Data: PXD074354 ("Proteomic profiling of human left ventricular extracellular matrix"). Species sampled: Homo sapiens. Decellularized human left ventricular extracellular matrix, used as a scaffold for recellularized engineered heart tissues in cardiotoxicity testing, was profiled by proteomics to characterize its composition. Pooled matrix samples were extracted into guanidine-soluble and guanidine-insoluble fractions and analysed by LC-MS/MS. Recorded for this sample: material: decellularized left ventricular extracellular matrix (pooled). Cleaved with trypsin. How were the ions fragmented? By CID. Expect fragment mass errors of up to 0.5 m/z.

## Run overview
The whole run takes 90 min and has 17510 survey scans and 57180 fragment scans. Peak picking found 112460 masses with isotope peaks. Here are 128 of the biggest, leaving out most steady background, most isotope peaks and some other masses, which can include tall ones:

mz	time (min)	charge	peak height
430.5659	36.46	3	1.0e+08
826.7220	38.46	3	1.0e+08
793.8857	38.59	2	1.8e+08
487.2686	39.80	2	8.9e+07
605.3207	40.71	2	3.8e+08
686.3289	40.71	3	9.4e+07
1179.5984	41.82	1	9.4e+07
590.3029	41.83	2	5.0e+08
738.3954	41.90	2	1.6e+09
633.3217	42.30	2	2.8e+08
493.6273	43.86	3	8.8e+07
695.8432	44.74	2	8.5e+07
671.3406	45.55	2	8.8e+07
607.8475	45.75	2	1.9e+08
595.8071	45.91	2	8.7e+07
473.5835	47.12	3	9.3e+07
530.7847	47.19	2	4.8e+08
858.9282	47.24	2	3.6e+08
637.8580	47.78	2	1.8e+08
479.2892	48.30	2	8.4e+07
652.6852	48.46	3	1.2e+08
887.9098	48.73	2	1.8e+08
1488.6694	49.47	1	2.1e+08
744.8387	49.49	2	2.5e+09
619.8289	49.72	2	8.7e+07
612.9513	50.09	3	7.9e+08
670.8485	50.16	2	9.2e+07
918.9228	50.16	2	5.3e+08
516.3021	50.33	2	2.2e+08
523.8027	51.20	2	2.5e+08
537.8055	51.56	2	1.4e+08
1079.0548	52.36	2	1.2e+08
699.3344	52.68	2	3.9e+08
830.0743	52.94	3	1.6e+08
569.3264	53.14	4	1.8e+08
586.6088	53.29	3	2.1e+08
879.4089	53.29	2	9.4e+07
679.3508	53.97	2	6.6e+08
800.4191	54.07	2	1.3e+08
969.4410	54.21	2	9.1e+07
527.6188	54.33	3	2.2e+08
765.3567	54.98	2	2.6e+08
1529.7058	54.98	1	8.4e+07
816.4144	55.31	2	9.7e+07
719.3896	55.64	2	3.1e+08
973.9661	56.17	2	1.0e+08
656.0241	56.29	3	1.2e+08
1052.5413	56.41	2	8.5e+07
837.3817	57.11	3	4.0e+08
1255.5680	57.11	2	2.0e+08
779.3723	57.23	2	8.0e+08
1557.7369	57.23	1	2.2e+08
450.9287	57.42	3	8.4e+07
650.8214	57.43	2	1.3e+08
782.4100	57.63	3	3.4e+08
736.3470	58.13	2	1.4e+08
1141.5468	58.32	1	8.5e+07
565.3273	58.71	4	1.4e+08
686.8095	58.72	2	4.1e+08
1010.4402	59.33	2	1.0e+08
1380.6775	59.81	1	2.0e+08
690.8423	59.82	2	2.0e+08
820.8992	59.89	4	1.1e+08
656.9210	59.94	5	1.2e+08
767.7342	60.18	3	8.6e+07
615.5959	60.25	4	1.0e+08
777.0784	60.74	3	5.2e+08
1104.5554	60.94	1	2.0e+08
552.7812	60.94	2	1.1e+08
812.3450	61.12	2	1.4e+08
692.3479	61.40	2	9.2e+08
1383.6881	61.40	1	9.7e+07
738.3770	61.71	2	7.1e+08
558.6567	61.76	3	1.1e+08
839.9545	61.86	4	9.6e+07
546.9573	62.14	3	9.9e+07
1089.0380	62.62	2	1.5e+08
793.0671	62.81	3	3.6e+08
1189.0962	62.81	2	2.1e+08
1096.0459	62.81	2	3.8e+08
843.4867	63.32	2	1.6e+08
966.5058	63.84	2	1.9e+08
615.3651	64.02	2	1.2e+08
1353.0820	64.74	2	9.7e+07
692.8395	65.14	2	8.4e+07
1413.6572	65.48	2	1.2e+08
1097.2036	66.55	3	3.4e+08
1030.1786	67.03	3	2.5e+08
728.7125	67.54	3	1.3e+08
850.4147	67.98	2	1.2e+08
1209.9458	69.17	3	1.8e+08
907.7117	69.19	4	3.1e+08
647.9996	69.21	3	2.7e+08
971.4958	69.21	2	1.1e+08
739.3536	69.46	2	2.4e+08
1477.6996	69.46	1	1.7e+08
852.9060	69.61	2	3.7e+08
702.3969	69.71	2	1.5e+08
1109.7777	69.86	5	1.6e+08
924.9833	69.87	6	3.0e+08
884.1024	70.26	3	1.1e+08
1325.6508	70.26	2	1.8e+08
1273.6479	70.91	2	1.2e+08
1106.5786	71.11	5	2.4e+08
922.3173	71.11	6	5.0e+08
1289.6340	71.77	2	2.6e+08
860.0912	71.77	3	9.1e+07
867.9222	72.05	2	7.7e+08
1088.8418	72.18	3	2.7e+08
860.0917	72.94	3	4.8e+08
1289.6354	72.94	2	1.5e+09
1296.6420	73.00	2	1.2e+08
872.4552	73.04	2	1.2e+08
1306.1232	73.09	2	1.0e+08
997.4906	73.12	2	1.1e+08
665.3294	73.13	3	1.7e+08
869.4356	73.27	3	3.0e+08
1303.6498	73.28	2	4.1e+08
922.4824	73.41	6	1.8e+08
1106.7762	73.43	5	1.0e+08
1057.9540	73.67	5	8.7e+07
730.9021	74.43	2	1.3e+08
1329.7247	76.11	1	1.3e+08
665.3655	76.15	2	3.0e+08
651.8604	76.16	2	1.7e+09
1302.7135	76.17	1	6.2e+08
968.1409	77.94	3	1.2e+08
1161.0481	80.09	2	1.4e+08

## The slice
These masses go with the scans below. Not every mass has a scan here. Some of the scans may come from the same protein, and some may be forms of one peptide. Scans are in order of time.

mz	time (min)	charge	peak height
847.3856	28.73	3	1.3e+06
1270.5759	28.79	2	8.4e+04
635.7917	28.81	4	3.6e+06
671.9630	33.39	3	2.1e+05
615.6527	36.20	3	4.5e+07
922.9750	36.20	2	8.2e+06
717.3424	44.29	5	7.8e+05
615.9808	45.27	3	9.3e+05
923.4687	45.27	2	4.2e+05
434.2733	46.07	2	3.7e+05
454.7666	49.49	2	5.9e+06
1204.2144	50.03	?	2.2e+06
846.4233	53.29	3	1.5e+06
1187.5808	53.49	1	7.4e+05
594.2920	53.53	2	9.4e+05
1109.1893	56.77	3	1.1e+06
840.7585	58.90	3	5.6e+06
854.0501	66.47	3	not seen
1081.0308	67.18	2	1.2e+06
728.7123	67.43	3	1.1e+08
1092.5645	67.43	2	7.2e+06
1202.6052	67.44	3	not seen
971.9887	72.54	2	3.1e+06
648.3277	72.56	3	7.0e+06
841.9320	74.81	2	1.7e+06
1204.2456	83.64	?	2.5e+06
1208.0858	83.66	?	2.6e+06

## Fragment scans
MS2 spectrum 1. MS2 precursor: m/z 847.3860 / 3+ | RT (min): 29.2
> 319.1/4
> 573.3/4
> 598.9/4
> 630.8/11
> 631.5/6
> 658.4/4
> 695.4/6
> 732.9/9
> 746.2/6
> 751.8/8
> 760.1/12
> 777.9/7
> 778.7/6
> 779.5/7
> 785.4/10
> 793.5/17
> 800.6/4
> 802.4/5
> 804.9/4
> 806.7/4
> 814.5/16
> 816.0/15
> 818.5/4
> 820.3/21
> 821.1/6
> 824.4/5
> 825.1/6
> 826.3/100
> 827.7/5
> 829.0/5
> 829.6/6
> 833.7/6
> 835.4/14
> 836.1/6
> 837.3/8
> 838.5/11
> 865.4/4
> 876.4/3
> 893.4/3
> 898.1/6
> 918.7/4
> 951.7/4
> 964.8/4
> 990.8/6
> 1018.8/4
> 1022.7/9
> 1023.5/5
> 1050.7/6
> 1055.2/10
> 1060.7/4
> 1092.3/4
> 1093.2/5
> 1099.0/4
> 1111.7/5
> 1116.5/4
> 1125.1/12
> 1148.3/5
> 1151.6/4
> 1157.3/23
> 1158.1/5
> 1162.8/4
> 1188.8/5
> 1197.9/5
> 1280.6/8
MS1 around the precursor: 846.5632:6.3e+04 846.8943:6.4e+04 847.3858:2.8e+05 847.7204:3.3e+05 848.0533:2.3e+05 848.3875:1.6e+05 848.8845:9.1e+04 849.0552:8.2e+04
Fragment assignments:
- 319.1: y3 +TAK
- 893.4: y8
- 1022.7: y9 +E
- 1151.6: y10 +E
- 1280.6: y11 +E
- 1157.3: y19++
- 814.5: y20+++ +K
- 630.8: b10++
- 695.4: b11++ +E
- 760.1: b12++ +E
- 824.4: b13++ +E
- 1055.2: b17++
- 1111.7: b18++ +L
- 876.4: y8-NH3
- 1023.5: y9 iso1
Candidate sequences:
1) VKEM(+15.99)NERLEDEEEM(+15.99)NAELTAK: 99%
Source protein: Myosin-7 (MYH7, P12883) (or a close relative)

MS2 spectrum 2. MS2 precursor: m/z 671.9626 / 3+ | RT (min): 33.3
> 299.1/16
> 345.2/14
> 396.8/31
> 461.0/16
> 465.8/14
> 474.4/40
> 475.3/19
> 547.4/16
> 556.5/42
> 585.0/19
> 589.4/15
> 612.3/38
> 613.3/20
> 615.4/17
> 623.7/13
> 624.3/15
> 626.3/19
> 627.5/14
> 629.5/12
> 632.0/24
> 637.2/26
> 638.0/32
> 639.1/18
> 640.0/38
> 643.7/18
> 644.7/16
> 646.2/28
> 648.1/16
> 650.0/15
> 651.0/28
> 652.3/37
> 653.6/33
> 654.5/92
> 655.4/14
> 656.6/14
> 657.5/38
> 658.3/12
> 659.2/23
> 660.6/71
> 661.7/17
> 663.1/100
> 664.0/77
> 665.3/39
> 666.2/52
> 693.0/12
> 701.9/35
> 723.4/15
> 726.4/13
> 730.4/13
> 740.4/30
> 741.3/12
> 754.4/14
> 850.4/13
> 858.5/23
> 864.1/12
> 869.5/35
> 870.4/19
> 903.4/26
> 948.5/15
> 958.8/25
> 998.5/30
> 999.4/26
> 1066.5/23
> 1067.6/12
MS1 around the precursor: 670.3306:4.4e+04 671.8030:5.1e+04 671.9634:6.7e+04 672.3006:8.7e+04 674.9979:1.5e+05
Fragment assignments:
- 612.3: y6
- 726.4: y13++
- 474.4: b9++
- 637.2: b11++ +YY
- 701.9: b12++ +Q(+0.98)
- 730.4: b13++ +G
- 723.4: y7-H2O
- 666.2: parent-H2O+++
Candidate sequences:
1) C(+57.02)HAGHLN(+0.98)GVYYQ(+0.98)GGTYSK: 50%
2) C(+57.02)HAGHLN(+0.98)GVYYQGGTYSK via the M+1 peak: 5%
Source protein: Fibrinogen gamma chain (FGG, P02679), if the peptide is right

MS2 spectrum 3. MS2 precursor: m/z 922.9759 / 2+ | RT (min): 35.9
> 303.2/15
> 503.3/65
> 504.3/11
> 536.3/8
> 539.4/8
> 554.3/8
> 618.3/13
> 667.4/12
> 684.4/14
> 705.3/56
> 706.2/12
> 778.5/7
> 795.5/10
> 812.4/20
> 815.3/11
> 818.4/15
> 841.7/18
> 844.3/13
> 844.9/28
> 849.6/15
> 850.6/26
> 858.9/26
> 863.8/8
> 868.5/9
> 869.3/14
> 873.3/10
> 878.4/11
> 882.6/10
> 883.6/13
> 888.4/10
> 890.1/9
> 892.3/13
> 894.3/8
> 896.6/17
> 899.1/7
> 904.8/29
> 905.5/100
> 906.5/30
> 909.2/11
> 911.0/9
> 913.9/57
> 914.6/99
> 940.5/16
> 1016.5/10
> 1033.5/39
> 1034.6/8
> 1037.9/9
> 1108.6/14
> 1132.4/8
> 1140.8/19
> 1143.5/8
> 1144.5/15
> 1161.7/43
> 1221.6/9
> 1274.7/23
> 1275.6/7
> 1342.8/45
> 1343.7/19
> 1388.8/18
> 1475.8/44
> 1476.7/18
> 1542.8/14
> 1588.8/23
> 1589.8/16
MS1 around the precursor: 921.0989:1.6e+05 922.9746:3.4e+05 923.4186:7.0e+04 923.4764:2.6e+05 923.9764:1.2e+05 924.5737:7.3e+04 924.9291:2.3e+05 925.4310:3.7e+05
Fragment assignments:
- 303.2: y2 +QR
- 503.3: y4 +AE
- 618.3: y5 +D
- 705.3: y6 +S
- 818.4: y7 +I
- 905.5: y8 +S
- 1033.5: y9 +Q
- 1161.7: y10 +Q
- 1274.7: y11 +L
- 1388.8: y12 +N
- 1475.8: y13 +S
- 1588.8: y14 +I
- 684.4: b6
- 812.4: b7 +Q
- 940.5: b8 +Q
- 1140.8: b10 +SI
- 1342.8: b12 +SD
- 1542.8: b14 +AE
- 1016.5: y9-NH3
- 554.3: b5-NH3
- 667.4: b6-NH3
- 795.5: b7-NH3
- 913.9: parent-H2O++
- 504.3: y4 iso1
- 706.2: y6 iso1
- 906.5: y8 iso1
- 1034.6: y9 iso1
- 1275.6: y11 iso1
- 1343.7: b12 iso1
- 1476.7: y13 iso1
- 1589.8: y14 iso1
Candidate sequences:
1) KQISNLQQSISDAEQR: 99%
Source protein: Keratin, type II cytoskeletal 1 (KRT1, P04264) (or a close relative), a common contaminant

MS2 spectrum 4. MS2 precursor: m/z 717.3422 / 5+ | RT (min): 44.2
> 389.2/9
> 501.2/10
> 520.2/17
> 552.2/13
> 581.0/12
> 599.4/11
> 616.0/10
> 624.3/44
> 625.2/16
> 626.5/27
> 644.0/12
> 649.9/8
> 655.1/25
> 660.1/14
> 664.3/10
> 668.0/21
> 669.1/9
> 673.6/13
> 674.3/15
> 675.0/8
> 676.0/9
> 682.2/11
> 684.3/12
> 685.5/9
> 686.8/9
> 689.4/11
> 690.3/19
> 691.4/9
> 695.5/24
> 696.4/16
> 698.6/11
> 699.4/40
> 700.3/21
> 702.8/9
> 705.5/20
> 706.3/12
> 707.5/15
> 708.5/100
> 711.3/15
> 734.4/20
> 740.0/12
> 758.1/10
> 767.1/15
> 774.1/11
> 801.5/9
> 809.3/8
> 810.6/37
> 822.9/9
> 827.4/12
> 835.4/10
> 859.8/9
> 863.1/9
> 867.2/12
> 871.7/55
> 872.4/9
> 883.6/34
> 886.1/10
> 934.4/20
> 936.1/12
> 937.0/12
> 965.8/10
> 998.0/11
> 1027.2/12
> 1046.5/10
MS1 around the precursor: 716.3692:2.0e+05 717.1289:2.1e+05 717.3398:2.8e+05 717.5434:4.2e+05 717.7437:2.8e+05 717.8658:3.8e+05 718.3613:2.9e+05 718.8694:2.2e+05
Fragment assignments:
- 520.2: y6
- 734.4: y8 +TI
- 835.4: y9 +T
- 624.3: y13++
- 810.6: y17++
- 965.8: y20++ +PNV
Candidate sequences:
1) TLLEGEESRMSGEC(+57.02)APNVSVSVSTSHTTISGGGSR via the M+3 peak: 85%
Source protein: Keratin, type II cytoskeletal 1 (KRT1, P04264) (or a close relative), a common contaminant

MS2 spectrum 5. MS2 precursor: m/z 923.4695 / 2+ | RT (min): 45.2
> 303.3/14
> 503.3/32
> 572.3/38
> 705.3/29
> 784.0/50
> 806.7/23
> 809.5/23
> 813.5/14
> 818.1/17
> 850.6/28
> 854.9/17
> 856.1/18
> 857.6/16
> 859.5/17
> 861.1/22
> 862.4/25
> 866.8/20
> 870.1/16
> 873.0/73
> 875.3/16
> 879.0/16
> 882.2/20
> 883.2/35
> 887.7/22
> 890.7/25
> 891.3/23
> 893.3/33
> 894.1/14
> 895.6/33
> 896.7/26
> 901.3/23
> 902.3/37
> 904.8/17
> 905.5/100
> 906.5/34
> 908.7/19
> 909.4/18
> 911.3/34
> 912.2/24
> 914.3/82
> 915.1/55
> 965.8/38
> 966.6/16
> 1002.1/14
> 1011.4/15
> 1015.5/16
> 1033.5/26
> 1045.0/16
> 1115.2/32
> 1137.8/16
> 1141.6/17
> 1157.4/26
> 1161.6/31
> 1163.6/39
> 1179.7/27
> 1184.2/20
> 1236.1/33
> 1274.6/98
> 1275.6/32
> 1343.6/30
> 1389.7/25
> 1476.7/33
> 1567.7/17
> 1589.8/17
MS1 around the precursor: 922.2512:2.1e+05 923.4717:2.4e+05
Compared with scan 3, the neutral mass is about 0.99 Da heavier. The peaks in common include that scan's y2, y4, y6, y8, y9, y10 and y11.
Fragment assignments:
- 303.3: y2 +QR
- 503.3: y4 +AE
- 705.3: y6 +SD
- 905.5: y8 +SI
- 1033.5: y9 +Q
- 1161.6: y10 +Q
- 1274.6: y11 +L
- 1389.7: y12 +N(+0.98)
- 1476.7: y13 +S
- 1589.8: y14 +I
- 859.5: y15++ +Q
- 572.3: b5
- 813.5: b7 +LQ
- 1141.6: b10 +QSI
- 1343.6: b12 +SD
- 1015.5: y9-H2O
- 914.3: parent-H2O++
- 906.5: y8 iso1
- 1275.6: y11 iso1
Candidate sequences:
1) KQISN(+0.98)LQQSISDAEQR: 99%
Source protein: Keratin, type II cytoskeletal 1 (KRT1, P04264) (or a close relative), a common contaminant

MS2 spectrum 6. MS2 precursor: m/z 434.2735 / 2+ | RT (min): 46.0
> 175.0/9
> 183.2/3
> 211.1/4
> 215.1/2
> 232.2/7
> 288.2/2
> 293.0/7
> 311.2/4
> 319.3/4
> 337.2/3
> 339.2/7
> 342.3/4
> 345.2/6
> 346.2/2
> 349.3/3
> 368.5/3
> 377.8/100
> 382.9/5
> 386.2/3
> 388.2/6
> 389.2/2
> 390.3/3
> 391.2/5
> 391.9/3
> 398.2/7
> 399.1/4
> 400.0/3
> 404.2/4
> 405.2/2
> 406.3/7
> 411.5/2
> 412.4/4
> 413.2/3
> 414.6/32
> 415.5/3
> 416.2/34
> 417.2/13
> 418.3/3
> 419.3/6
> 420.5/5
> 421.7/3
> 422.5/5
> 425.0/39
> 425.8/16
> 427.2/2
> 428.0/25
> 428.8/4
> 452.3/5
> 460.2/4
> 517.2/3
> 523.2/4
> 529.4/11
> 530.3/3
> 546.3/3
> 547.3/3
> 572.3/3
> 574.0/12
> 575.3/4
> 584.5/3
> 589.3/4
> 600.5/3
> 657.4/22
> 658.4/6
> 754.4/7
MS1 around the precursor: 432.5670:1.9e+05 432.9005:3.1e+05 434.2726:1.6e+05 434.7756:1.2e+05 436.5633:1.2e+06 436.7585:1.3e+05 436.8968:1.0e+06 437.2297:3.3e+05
Fragment assignments:
- 175.0: y1 +R
- 232.2: y2 +G
- 345.2: y3 +L
- 416.2: y4 +A
- 529.4: y5 +L
- 600.5: y6 +A
- 657.4: y7 +G
- 754.4: y8 +P
- 377.8: y8++
- 211.1: b2 +LP
- 339.2: b4 +GA
- 452.3: b5 +L
- 523.2: b6 +A
- 215.1: y2-NH3
- 183.2: a2
- 425.0: parent-H2O++
- 417.2: y4 iso1
- 530.3: y5 iso1
- 658.4: y7 iso1
Candidate sequences:
1) LPGALALGR: 99%
Source protein: Proline-rich basic protein 1 (PROB1, E7EW31)

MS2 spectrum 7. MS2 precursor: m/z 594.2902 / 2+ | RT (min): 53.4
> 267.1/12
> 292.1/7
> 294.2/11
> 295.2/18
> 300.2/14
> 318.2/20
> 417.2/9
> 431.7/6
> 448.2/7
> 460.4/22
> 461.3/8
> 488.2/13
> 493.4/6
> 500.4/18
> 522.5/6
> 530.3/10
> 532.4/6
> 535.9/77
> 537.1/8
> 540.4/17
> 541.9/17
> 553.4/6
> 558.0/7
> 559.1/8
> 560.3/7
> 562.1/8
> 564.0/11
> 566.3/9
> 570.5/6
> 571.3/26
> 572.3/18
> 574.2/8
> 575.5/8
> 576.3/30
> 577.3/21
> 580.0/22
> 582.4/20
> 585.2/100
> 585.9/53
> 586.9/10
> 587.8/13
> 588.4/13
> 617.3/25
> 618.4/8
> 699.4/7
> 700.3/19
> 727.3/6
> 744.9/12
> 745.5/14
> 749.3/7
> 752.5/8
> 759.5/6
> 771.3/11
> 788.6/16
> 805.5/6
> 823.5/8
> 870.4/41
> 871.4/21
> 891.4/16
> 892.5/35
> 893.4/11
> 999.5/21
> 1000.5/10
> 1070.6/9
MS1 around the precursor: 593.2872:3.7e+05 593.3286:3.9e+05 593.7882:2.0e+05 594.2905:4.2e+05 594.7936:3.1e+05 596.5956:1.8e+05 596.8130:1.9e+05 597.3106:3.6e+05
Fragment assignments:
- 318.2: y3 +EAV
- 417.2: y4 +V
- 488.2: y5 +A
- 617.3: y6 +E
- 571.3: b5
- 700.3: b6 +E
- 771.3: b7 +A
- 870.4: b8 +V
- 999.5: b9 +E
- 1070.6: b10 +A
- 300.2: y3-H2O
- 553.4: b5-H2O
- 585.2: parent-H2O++
- 618.4: y6 iso1
- 871.4: b8 iso1
- 1000.5: b9 iso1
Candidate sequences:
1) LQEAEEAVEAV: 99%
Source protein: Myosin-7 (MYH7, P12883)

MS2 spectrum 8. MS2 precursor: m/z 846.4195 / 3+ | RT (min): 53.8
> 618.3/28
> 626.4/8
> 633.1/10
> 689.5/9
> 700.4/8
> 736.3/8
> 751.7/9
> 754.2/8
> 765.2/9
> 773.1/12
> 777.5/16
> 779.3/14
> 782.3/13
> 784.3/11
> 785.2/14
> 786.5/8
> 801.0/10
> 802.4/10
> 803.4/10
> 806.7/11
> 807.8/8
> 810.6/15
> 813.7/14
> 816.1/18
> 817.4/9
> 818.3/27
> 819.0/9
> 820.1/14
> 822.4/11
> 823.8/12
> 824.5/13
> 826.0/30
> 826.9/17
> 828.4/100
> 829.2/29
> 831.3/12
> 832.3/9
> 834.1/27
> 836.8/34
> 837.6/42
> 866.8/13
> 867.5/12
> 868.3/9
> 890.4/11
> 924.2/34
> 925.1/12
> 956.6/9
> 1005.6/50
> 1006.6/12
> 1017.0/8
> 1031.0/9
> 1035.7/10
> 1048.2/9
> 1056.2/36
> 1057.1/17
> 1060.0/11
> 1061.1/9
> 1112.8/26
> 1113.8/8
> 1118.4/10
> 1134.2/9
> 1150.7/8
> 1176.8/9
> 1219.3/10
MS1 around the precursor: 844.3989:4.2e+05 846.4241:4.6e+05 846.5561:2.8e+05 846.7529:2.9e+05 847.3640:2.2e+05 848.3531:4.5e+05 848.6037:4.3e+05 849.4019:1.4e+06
Fragment assignments:
- 618.3: y6
- 818.3: y15++
- 866.8: y16++ +P
- 924.2: y17++ +N
- 1005.6: y18++ +Y
- 1056.2: y19++ +T
- 1112.8: y20++ +L
Candidate sequences:
1) AIQ(+0.98)LTYNPDESSKPNM(+15.99)IDAATLK: 20%
2) AIQLTYNPDESSKPNM(+15.99)IDAATLK via the M+1 peak: 15%
3) AIQLTYN(+0.98)PDESSKPNM(+15.99)IDAATLK: 15%
4) AIQLTYNPDESSKPN(+0.98)M(+15.99)IDAATLK: 15%
Source protein: Fibrinogen gamma chain (FGG, P02679), if the peptide is right

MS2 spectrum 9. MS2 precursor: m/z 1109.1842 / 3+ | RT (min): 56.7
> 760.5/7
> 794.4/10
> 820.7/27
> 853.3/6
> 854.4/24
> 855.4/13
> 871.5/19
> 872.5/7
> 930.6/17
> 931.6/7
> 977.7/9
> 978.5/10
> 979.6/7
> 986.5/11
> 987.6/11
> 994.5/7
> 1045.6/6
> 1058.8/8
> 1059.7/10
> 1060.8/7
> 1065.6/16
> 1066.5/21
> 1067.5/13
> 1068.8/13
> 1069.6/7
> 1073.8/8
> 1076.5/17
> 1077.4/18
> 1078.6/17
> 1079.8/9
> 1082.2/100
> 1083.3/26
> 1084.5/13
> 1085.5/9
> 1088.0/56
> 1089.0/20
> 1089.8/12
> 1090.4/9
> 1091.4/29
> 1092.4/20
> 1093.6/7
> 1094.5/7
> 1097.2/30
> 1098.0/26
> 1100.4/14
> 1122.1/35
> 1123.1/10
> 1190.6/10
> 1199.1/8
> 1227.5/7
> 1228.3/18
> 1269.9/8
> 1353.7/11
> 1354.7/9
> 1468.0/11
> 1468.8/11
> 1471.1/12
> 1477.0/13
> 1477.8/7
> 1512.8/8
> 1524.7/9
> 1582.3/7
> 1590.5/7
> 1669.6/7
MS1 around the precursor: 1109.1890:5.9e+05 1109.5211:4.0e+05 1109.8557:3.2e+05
Fragment assignments: none made
Candidate sequences: none found

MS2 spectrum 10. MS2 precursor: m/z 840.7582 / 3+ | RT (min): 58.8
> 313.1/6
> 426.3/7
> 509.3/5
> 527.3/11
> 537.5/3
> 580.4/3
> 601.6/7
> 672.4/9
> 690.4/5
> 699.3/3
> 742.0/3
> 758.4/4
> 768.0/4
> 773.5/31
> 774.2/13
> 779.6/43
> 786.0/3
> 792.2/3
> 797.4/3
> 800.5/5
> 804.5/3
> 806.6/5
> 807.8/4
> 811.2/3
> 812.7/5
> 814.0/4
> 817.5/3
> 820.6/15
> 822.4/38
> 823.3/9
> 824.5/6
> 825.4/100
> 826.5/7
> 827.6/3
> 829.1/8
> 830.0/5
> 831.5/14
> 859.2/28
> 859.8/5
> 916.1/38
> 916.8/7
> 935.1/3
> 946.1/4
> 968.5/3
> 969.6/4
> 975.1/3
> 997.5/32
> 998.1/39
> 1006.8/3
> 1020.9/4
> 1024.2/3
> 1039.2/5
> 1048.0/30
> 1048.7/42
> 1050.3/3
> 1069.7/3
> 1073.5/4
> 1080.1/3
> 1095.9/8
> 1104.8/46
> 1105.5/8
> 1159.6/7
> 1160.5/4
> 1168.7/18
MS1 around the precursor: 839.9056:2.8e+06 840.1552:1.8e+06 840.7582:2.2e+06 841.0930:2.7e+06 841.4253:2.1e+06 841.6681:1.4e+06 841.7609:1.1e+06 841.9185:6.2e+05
Fragment assignments:
- 1073.5: y10
- 859.2: y16++
- 916.1: y17++ +N
- 997.5: y18++ +Y
- 1048.0: y19++ +T
- 1104.8: y20++ +L
- 1168.7: y21++ +Q
- 779.6: y21+++
- 313.1: b3 +AIQ
- 426.3: b4 +L
- 527.3: b5 +T
- 690.4: b6 +Y
- 804.5: b7 +N
- 509.3: b5-H2O
- 672.4: b6-H2O
- 1095.9: y20-H2O++ or y20-NH3++
Candidate sequences:
1) AIQLTYNPDESSKPNMIDAATLK: 90%
Source protein: Fibrinogen gamma chain (FGG, P02679)

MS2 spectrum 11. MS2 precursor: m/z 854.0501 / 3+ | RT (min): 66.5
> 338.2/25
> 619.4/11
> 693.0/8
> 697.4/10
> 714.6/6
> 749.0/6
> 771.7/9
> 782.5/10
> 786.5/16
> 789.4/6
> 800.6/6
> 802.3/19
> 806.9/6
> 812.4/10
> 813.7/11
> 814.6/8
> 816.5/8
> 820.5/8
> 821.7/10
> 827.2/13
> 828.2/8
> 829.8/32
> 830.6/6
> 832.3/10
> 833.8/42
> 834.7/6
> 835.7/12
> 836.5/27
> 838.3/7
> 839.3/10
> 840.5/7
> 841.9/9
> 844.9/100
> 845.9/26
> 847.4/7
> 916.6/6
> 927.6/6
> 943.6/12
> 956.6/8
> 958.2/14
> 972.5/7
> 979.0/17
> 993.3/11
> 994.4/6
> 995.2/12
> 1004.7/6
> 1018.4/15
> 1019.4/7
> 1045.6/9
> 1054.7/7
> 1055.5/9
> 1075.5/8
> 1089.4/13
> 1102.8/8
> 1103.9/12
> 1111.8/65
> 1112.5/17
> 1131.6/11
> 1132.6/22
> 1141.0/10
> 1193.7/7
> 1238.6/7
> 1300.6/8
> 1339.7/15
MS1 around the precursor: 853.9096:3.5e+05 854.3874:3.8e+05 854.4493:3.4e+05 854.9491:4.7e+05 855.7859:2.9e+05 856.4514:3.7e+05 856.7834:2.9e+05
Fragment assignments:
- 338.2: y2 +YR
- 812.4: y6
- 1055.5: y8 +QD
- 1300.6: y10 +NM
- 771.7: y12++ +LK
- 835.7: y13++ +E
- 993.3: y16++ +LDS
- 786.5: y19+++ +QSR
- 802.3: b7
- 1018.4: b9 +SE
- 1131.6: b10 +L
- 1111.8: b19++
- 1019.4: b9 iso1
Candidate sequences:
1) SDQSRLDSELKNMQDMVEDYR via the M+1 peak: 85%
Source protein: Keratin, type II cytoskeletal 1 (KRT1, P04264) (or a close relative), a common contaminant

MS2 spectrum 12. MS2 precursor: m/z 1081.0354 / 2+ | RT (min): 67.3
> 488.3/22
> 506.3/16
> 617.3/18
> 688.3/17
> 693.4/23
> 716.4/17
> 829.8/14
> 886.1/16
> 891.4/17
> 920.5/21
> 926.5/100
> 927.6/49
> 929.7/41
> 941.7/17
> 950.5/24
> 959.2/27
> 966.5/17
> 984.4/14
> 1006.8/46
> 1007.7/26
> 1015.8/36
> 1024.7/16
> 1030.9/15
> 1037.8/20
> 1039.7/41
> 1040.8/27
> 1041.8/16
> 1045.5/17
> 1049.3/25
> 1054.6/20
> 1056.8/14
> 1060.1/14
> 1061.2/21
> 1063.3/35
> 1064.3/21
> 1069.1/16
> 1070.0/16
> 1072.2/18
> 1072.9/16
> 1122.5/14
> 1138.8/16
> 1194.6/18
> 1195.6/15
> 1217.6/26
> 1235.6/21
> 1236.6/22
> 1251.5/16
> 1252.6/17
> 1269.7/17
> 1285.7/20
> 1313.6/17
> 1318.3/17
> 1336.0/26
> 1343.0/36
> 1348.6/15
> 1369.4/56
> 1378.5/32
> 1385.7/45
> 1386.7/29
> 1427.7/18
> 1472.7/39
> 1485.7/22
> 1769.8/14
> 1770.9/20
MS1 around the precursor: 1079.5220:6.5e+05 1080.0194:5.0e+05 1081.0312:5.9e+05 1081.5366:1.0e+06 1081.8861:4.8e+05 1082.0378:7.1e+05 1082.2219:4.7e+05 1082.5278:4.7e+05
Fragment assignments:
- 488.3: y4
- 617.3: y5 +E
- 716.4: y6 +V
- 926.5: y8 +PL
- 1039.7: y9 +L
- 1285.7: y11 +M(+15.99)V
- 1485.7: y13 +SL
- 1122.5: b11
- 1235.6: b12 +L
- 1217.6: b12-H2O
- 1427.7: b14-H2O
- 1072.2: parent-H2O++
- 927.6: y8 iso1
- 1040.8: y9 iso1
Candidate sequences:
1) GQC(+57.02)SATASLM(+15.99)VLPLVEEPSR: 90%
Source protein: Titin (TTN, Q8WZ42)

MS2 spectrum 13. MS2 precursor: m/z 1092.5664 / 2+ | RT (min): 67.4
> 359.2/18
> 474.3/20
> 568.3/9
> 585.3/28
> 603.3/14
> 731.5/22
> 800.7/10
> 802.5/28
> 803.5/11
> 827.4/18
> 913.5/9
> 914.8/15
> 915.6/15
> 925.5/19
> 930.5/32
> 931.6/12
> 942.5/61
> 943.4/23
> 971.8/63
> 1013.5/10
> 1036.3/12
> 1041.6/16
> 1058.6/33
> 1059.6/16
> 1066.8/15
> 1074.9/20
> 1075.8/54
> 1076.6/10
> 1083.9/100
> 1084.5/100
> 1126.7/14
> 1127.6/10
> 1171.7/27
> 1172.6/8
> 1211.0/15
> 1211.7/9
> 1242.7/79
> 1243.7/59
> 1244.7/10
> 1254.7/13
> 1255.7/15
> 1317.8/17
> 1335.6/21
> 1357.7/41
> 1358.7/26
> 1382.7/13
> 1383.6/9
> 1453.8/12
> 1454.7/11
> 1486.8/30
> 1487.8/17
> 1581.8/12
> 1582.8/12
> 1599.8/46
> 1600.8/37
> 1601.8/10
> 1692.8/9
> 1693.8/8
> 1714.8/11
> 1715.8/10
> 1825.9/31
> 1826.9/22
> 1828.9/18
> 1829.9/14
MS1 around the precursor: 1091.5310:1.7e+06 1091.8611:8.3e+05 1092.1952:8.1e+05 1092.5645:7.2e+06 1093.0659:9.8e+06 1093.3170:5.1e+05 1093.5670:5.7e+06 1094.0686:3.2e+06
Fragment assignments:
- 359.2: y3 +LAR
- 474.3: y4 +D
- 603.3: y5 +E
- 731.5: y6 +K
- 802.5: y7 +A
- 930.5: y8 +Q
- 1058.6: y9 +Q
- 1171.7: y10 +L
- 1242.7: y11 +A
- 1357.7: y12 +D
- 1486.8: y13 +E
- 1599.8: y14 +L
- 800.7: y14++
- 1714.8: y15 +D
- 1828.9: y16 +N
- 971.8: y17++ +L
- 585.3: b5
- 827.4: b7 +LE
- 942.5: b8 +D
- 1013.5: b9 +A
- 1126.7: b10 +L
- 1254.7: b11 +Q
- 1382.7: b12 +Q
- 1453.8: b13 +A
- 1581.8: b14 +K
- 1825.9: b16 +ED
- 1041.6: y9-NH3
- 568.3: b5-NH3
- 925.5: b8-NH3
- 1692.8: b15-H2O
- 913.5: y8-NH3 or b16++
- 1083.9: parent-H2O++
- 1084.5: parent-NH3++
- 803.5: y7 iso1
- 931.6: y8 iso1
- 943.4: b8 iso1
- 1059.6: y9 iso1
- 1127.6: b10 iso1
- 1172.6: y10 iso1
- 1243.7: y11 iso1
- 1358.7: y12 iso1
- 1383.6: b12 iso1
- 1454.7: b13 iso1
- 1487.8: y13 iso1
- 1600.8: y14 iso1
- 1715.8: y15 iso1
- 1826.9: b16 iso1
- 1829.9: y16 iso1
Candidate sequences:
1) NKLNDLEDALQQAKEDLAR: 99%
Source protein: Keratin, type II cytoskeletal 1 (KRT1, P04264) (or a close relative), a common contaminant

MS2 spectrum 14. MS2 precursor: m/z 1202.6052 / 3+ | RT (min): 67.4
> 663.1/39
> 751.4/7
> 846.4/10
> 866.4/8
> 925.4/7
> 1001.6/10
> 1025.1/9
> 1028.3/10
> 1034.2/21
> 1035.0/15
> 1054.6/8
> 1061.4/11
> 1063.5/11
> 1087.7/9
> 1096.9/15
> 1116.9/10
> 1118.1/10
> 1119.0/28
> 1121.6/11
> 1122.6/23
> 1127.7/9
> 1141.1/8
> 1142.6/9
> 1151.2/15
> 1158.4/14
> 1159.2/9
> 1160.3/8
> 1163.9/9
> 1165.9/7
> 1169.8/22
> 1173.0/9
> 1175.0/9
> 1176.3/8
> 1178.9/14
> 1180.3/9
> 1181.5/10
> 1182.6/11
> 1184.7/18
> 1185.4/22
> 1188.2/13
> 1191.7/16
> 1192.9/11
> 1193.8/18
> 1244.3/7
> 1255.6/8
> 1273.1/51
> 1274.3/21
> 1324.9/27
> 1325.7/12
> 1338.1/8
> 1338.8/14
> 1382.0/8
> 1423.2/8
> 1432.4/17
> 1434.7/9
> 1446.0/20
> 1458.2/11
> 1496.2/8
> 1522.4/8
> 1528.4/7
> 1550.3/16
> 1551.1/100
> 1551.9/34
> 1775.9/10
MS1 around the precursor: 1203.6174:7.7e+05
Fragment assignments:
- 846.4: y16++
- 1119.0: y21++
- 1175.0: y22++ +L
- 1273.1: y24++ +PV
- 1338.1: y25++ +E
- 1446.0: y27++ +ES
- 1551.1: y29++ +PL
- 1061.4: b10
- 1158.4: b11 +P
- 1141.1: b22++
- 1522.4: b29++
- 1159.2: b11 iso1
Candidate sequences:
1) YGVGEPLESEPVLAVNPYGPPDPPKN(+0.98)PEVTTITK: 70%
Source protein: Titin (TTN, Q8WZ42), if the peptide is right

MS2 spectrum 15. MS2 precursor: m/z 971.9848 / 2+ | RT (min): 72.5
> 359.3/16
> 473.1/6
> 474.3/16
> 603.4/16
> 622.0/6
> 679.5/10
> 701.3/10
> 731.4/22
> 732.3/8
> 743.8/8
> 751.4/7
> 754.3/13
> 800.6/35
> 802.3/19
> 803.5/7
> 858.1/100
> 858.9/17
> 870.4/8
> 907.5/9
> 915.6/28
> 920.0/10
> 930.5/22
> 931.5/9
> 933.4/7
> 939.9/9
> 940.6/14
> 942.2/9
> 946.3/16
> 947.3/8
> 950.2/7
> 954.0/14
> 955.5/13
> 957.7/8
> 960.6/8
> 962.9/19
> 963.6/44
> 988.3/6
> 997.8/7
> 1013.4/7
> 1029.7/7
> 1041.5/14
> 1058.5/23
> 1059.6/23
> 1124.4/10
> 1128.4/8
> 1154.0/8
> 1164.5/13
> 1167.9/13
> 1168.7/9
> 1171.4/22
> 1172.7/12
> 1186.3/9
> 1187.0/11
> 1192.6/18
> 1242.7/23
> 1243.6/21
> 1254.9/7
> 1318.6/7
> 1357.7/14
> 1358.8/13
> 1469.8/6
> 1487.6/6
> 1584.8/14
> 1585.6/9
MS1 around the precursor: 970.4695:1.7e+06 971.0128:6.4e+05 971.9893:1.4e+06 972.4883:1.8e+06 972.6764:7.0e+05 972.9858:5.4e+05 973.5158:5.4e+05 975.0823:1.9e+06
Against scan 13, the neutral mass is about 241.16 Da lighter. Recurring here: scan 13's y4, y5, y6, y8, y9, y11, y12 and y14++. Shifted by that mass: scan 13's b8 to 701.3 (b6 here), b11 to 1013.4 (b9 here), b16 to 1584.8 (b14 here).
Fragment assignments:
- 359.3: y3 +LAR
- 474.3: y4 +D
- 603.4: y5 +E
- 731.4: y6 +K
- 930.5: y8 +QA
- 1058.5: y9 +Q
- 1242.7: y11 +AL
- 622.0: y11++
- 1357.7: y12 +D
- 679.5: y12++
- 743.8: y13++ +E
- 800.6: y14++ +L
- 858.1: y15++ +D
- 915.6: y16++ +N(+0.98)
- 701.3: b6
- 1013.4: b9 +ALQ
- 1584.8: b14
- 754.3: b7-H2O
- 1124.4: b10-NH3
- 962.9: parent-H2O++
- 732.3: y6 iso1
- 931.5: y8 iso1
- 1243.6: y11 iso1
- 1358.8: y12 iso1
- 1585.6: b14 iso1
Candidate sequences:
1) LN(+0.98)DLEDALQQAKEDLAR: 95%
Source protein: Keratin, type II cytoskeletal 1 (KRT1, P04264) (or a close relative), a common contaminant

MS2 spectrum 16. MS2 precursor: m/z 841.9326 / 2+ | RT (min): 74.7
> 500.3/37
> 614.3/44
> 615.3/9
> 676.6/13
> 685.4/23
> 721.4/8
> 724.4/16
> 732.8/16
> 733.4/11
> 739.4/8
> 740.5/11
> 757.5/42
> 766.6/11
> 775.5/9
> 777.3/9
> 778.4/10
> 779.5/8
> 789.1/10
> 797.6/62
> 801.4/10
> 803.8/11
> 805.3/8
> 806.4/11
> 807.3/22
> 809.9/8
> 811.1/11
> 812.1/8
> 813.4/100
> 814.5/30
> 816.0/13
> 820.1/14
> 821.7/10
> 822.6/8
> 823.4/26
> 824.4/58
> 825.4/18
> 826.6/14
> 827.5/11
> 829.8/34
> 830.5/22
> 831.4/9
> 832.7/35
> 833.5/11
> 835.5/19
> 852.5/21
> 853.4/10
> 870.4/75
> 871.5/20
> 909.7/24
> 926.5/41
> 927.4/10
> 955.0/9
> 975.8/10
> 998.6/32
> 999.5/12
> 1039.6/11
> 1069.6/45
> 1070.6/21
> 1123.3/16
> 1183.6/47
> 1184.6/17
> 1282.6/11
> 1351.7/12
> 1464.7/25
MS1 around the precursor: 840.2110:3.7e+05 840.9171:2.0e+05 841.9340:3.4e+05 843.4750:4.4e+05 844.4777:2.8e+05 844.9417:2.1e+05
Fragment assignments:
- 500.3: y5
- 614.3: y6 +N
- 685.4: y7 +A
- 813.4: y8 +Q
- 926.5: y9 +I
- 1039.6: y10 +I
- 1282.6: y12 +DQ
- 757.5: b7
- 870.4: b8 +I
- 998.6: b9 +Q
- 1069.6: b10 +A
- 1183.6: b11 +N
- 1351.7: b13 +PA
- 1464.7: b14 +L
- 739.4: b7-H2O
- 852.5: b8-H2O
- 832.7: parent-H2O++
- 615.3: y6 iso1
- 814.5: y8 iso1
- 853.4: b8-H2O iso1
- 871.5: b8 iso1
- 927.4: y9 iso1
- 999.5: b9 iso1
- 1070.6: b10 iso1
- 1184.6: b11 iso1
Candidate sequences:
1) GTLEDQIIQANPALEA: 99%
Source protein: Myosin-7 (MYH7, P12883) (or a close relative)

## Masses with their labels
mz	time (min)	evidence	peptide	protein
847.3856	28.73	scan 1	VKEM(+15.99)NERLEDEEEM(+15.99)NAELTAK	MYH7 (or a close relative)
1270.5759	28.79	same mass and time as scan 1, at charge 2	VKEM(+15.99)NERLEDEEEM(+15.99)NAELTAK	MYH7 (or a close relative)
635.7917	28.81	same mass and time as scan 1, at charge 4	VKEM(+15.99)NERLEDEEEM(+15.99)NAELTAK	MYH7 (or a close relative)
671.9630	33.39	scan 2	C(+57.02)HAGHLN(+0.98)GVYYQ(+0.98)GGTYSK (uncertain)	FGG, if the peptide is right
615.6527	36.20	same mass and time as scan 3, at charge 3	KQISNLQQSISDAEQR	KRT1 (or a close relative), a contaminant
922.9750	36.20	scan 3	KQISNLQQSISDAEQR	KRT1 (or a close relative), a contaminant
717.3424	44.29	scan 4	TLLEGEESRMSGEC(+57.02)APNVSVSVSTSHTTISGGGSR via the M+3 peak	KRT1 (or a close relative), a contaminant
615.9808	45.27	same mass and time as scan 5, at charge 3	KQISN(+0.98)LQQSISDAEQR	KRT1 (or a close relative), a contaminant
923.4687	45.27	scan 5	KQISN(+0.98)LQQSISDAEQR	KRT1 (or a close relative), a contaminant
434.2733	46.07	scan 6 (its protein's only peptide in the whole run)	LPGALALGR	PROB1 (rests on one peptide)
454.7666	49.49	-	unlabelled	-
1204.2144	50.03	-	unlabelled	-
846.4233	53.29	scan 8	AIQ(+0.98)LTYNPDESSKPNM(+15.99)IDAATLK (only a guess)	FGG, if the peptide is right
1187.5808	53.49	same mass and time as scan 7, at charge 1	LQEAEEAVEAV	MYH7
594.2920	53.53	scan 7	LQEAEEAVEAV	MYH7
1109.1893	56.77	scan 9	unlabelled	-
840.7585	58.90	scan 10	AIQLTYNPDESSKPNMIDAATLK	FGG
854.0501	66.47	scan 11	SDQSRLDSELKNMQDMVEDYR via the M+1 peak	KRT1 (or a close relative), a contaminant
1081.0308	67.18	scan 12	GQC(+57.02)SATASLM(+15.99)VLPLVEEPSR	TTN
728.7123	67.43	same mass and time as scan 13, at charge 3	NKLNDLEDALQQAKEDLAR	KRT1 (or a close relative), a contaminant
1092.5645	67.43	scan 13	NKLNDLEDALQQAKEDLAR	KRT1 (or a close relative), a contaminant
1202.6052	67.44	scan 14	YGVGEPLESEPVLAVNPYGPPDPPKN(+0.98)PEVTTITK (uncertain)	TTN, if the peptide is right
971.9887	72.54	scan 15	LN(+0.98)DLEDALQQAKEDLAR	KRT1 (or a close relative), a contaminant
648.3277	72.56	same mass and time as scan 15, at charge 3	LN(+0.98)DLEDALQQAKEDLAR	KRT1 (or a close relative), a contaminant
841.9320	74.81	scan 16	GTLEDQIIQANPALEA	MYH7 (or a close relative)
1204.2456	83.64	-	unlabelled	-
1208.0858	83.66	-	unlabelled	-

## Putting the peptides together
- Scans 1, 7 and 16: 3 peptides of Myosin-7 (MYH7, P12883). These scans cover residues 214-229, 919-939 and 1397-1407 of its 1935 residues. 2 of the peptides could also come from a close relative.
- Scans 3, 4, 5, 11, 13 and 15: 5 peptides of Keratin, type II cytoskeletal 1 (KRT1, P04264), a common contaminant. These scans cover residues 247-267, 417-432, 442-460 and 484-518 of its 644 residues.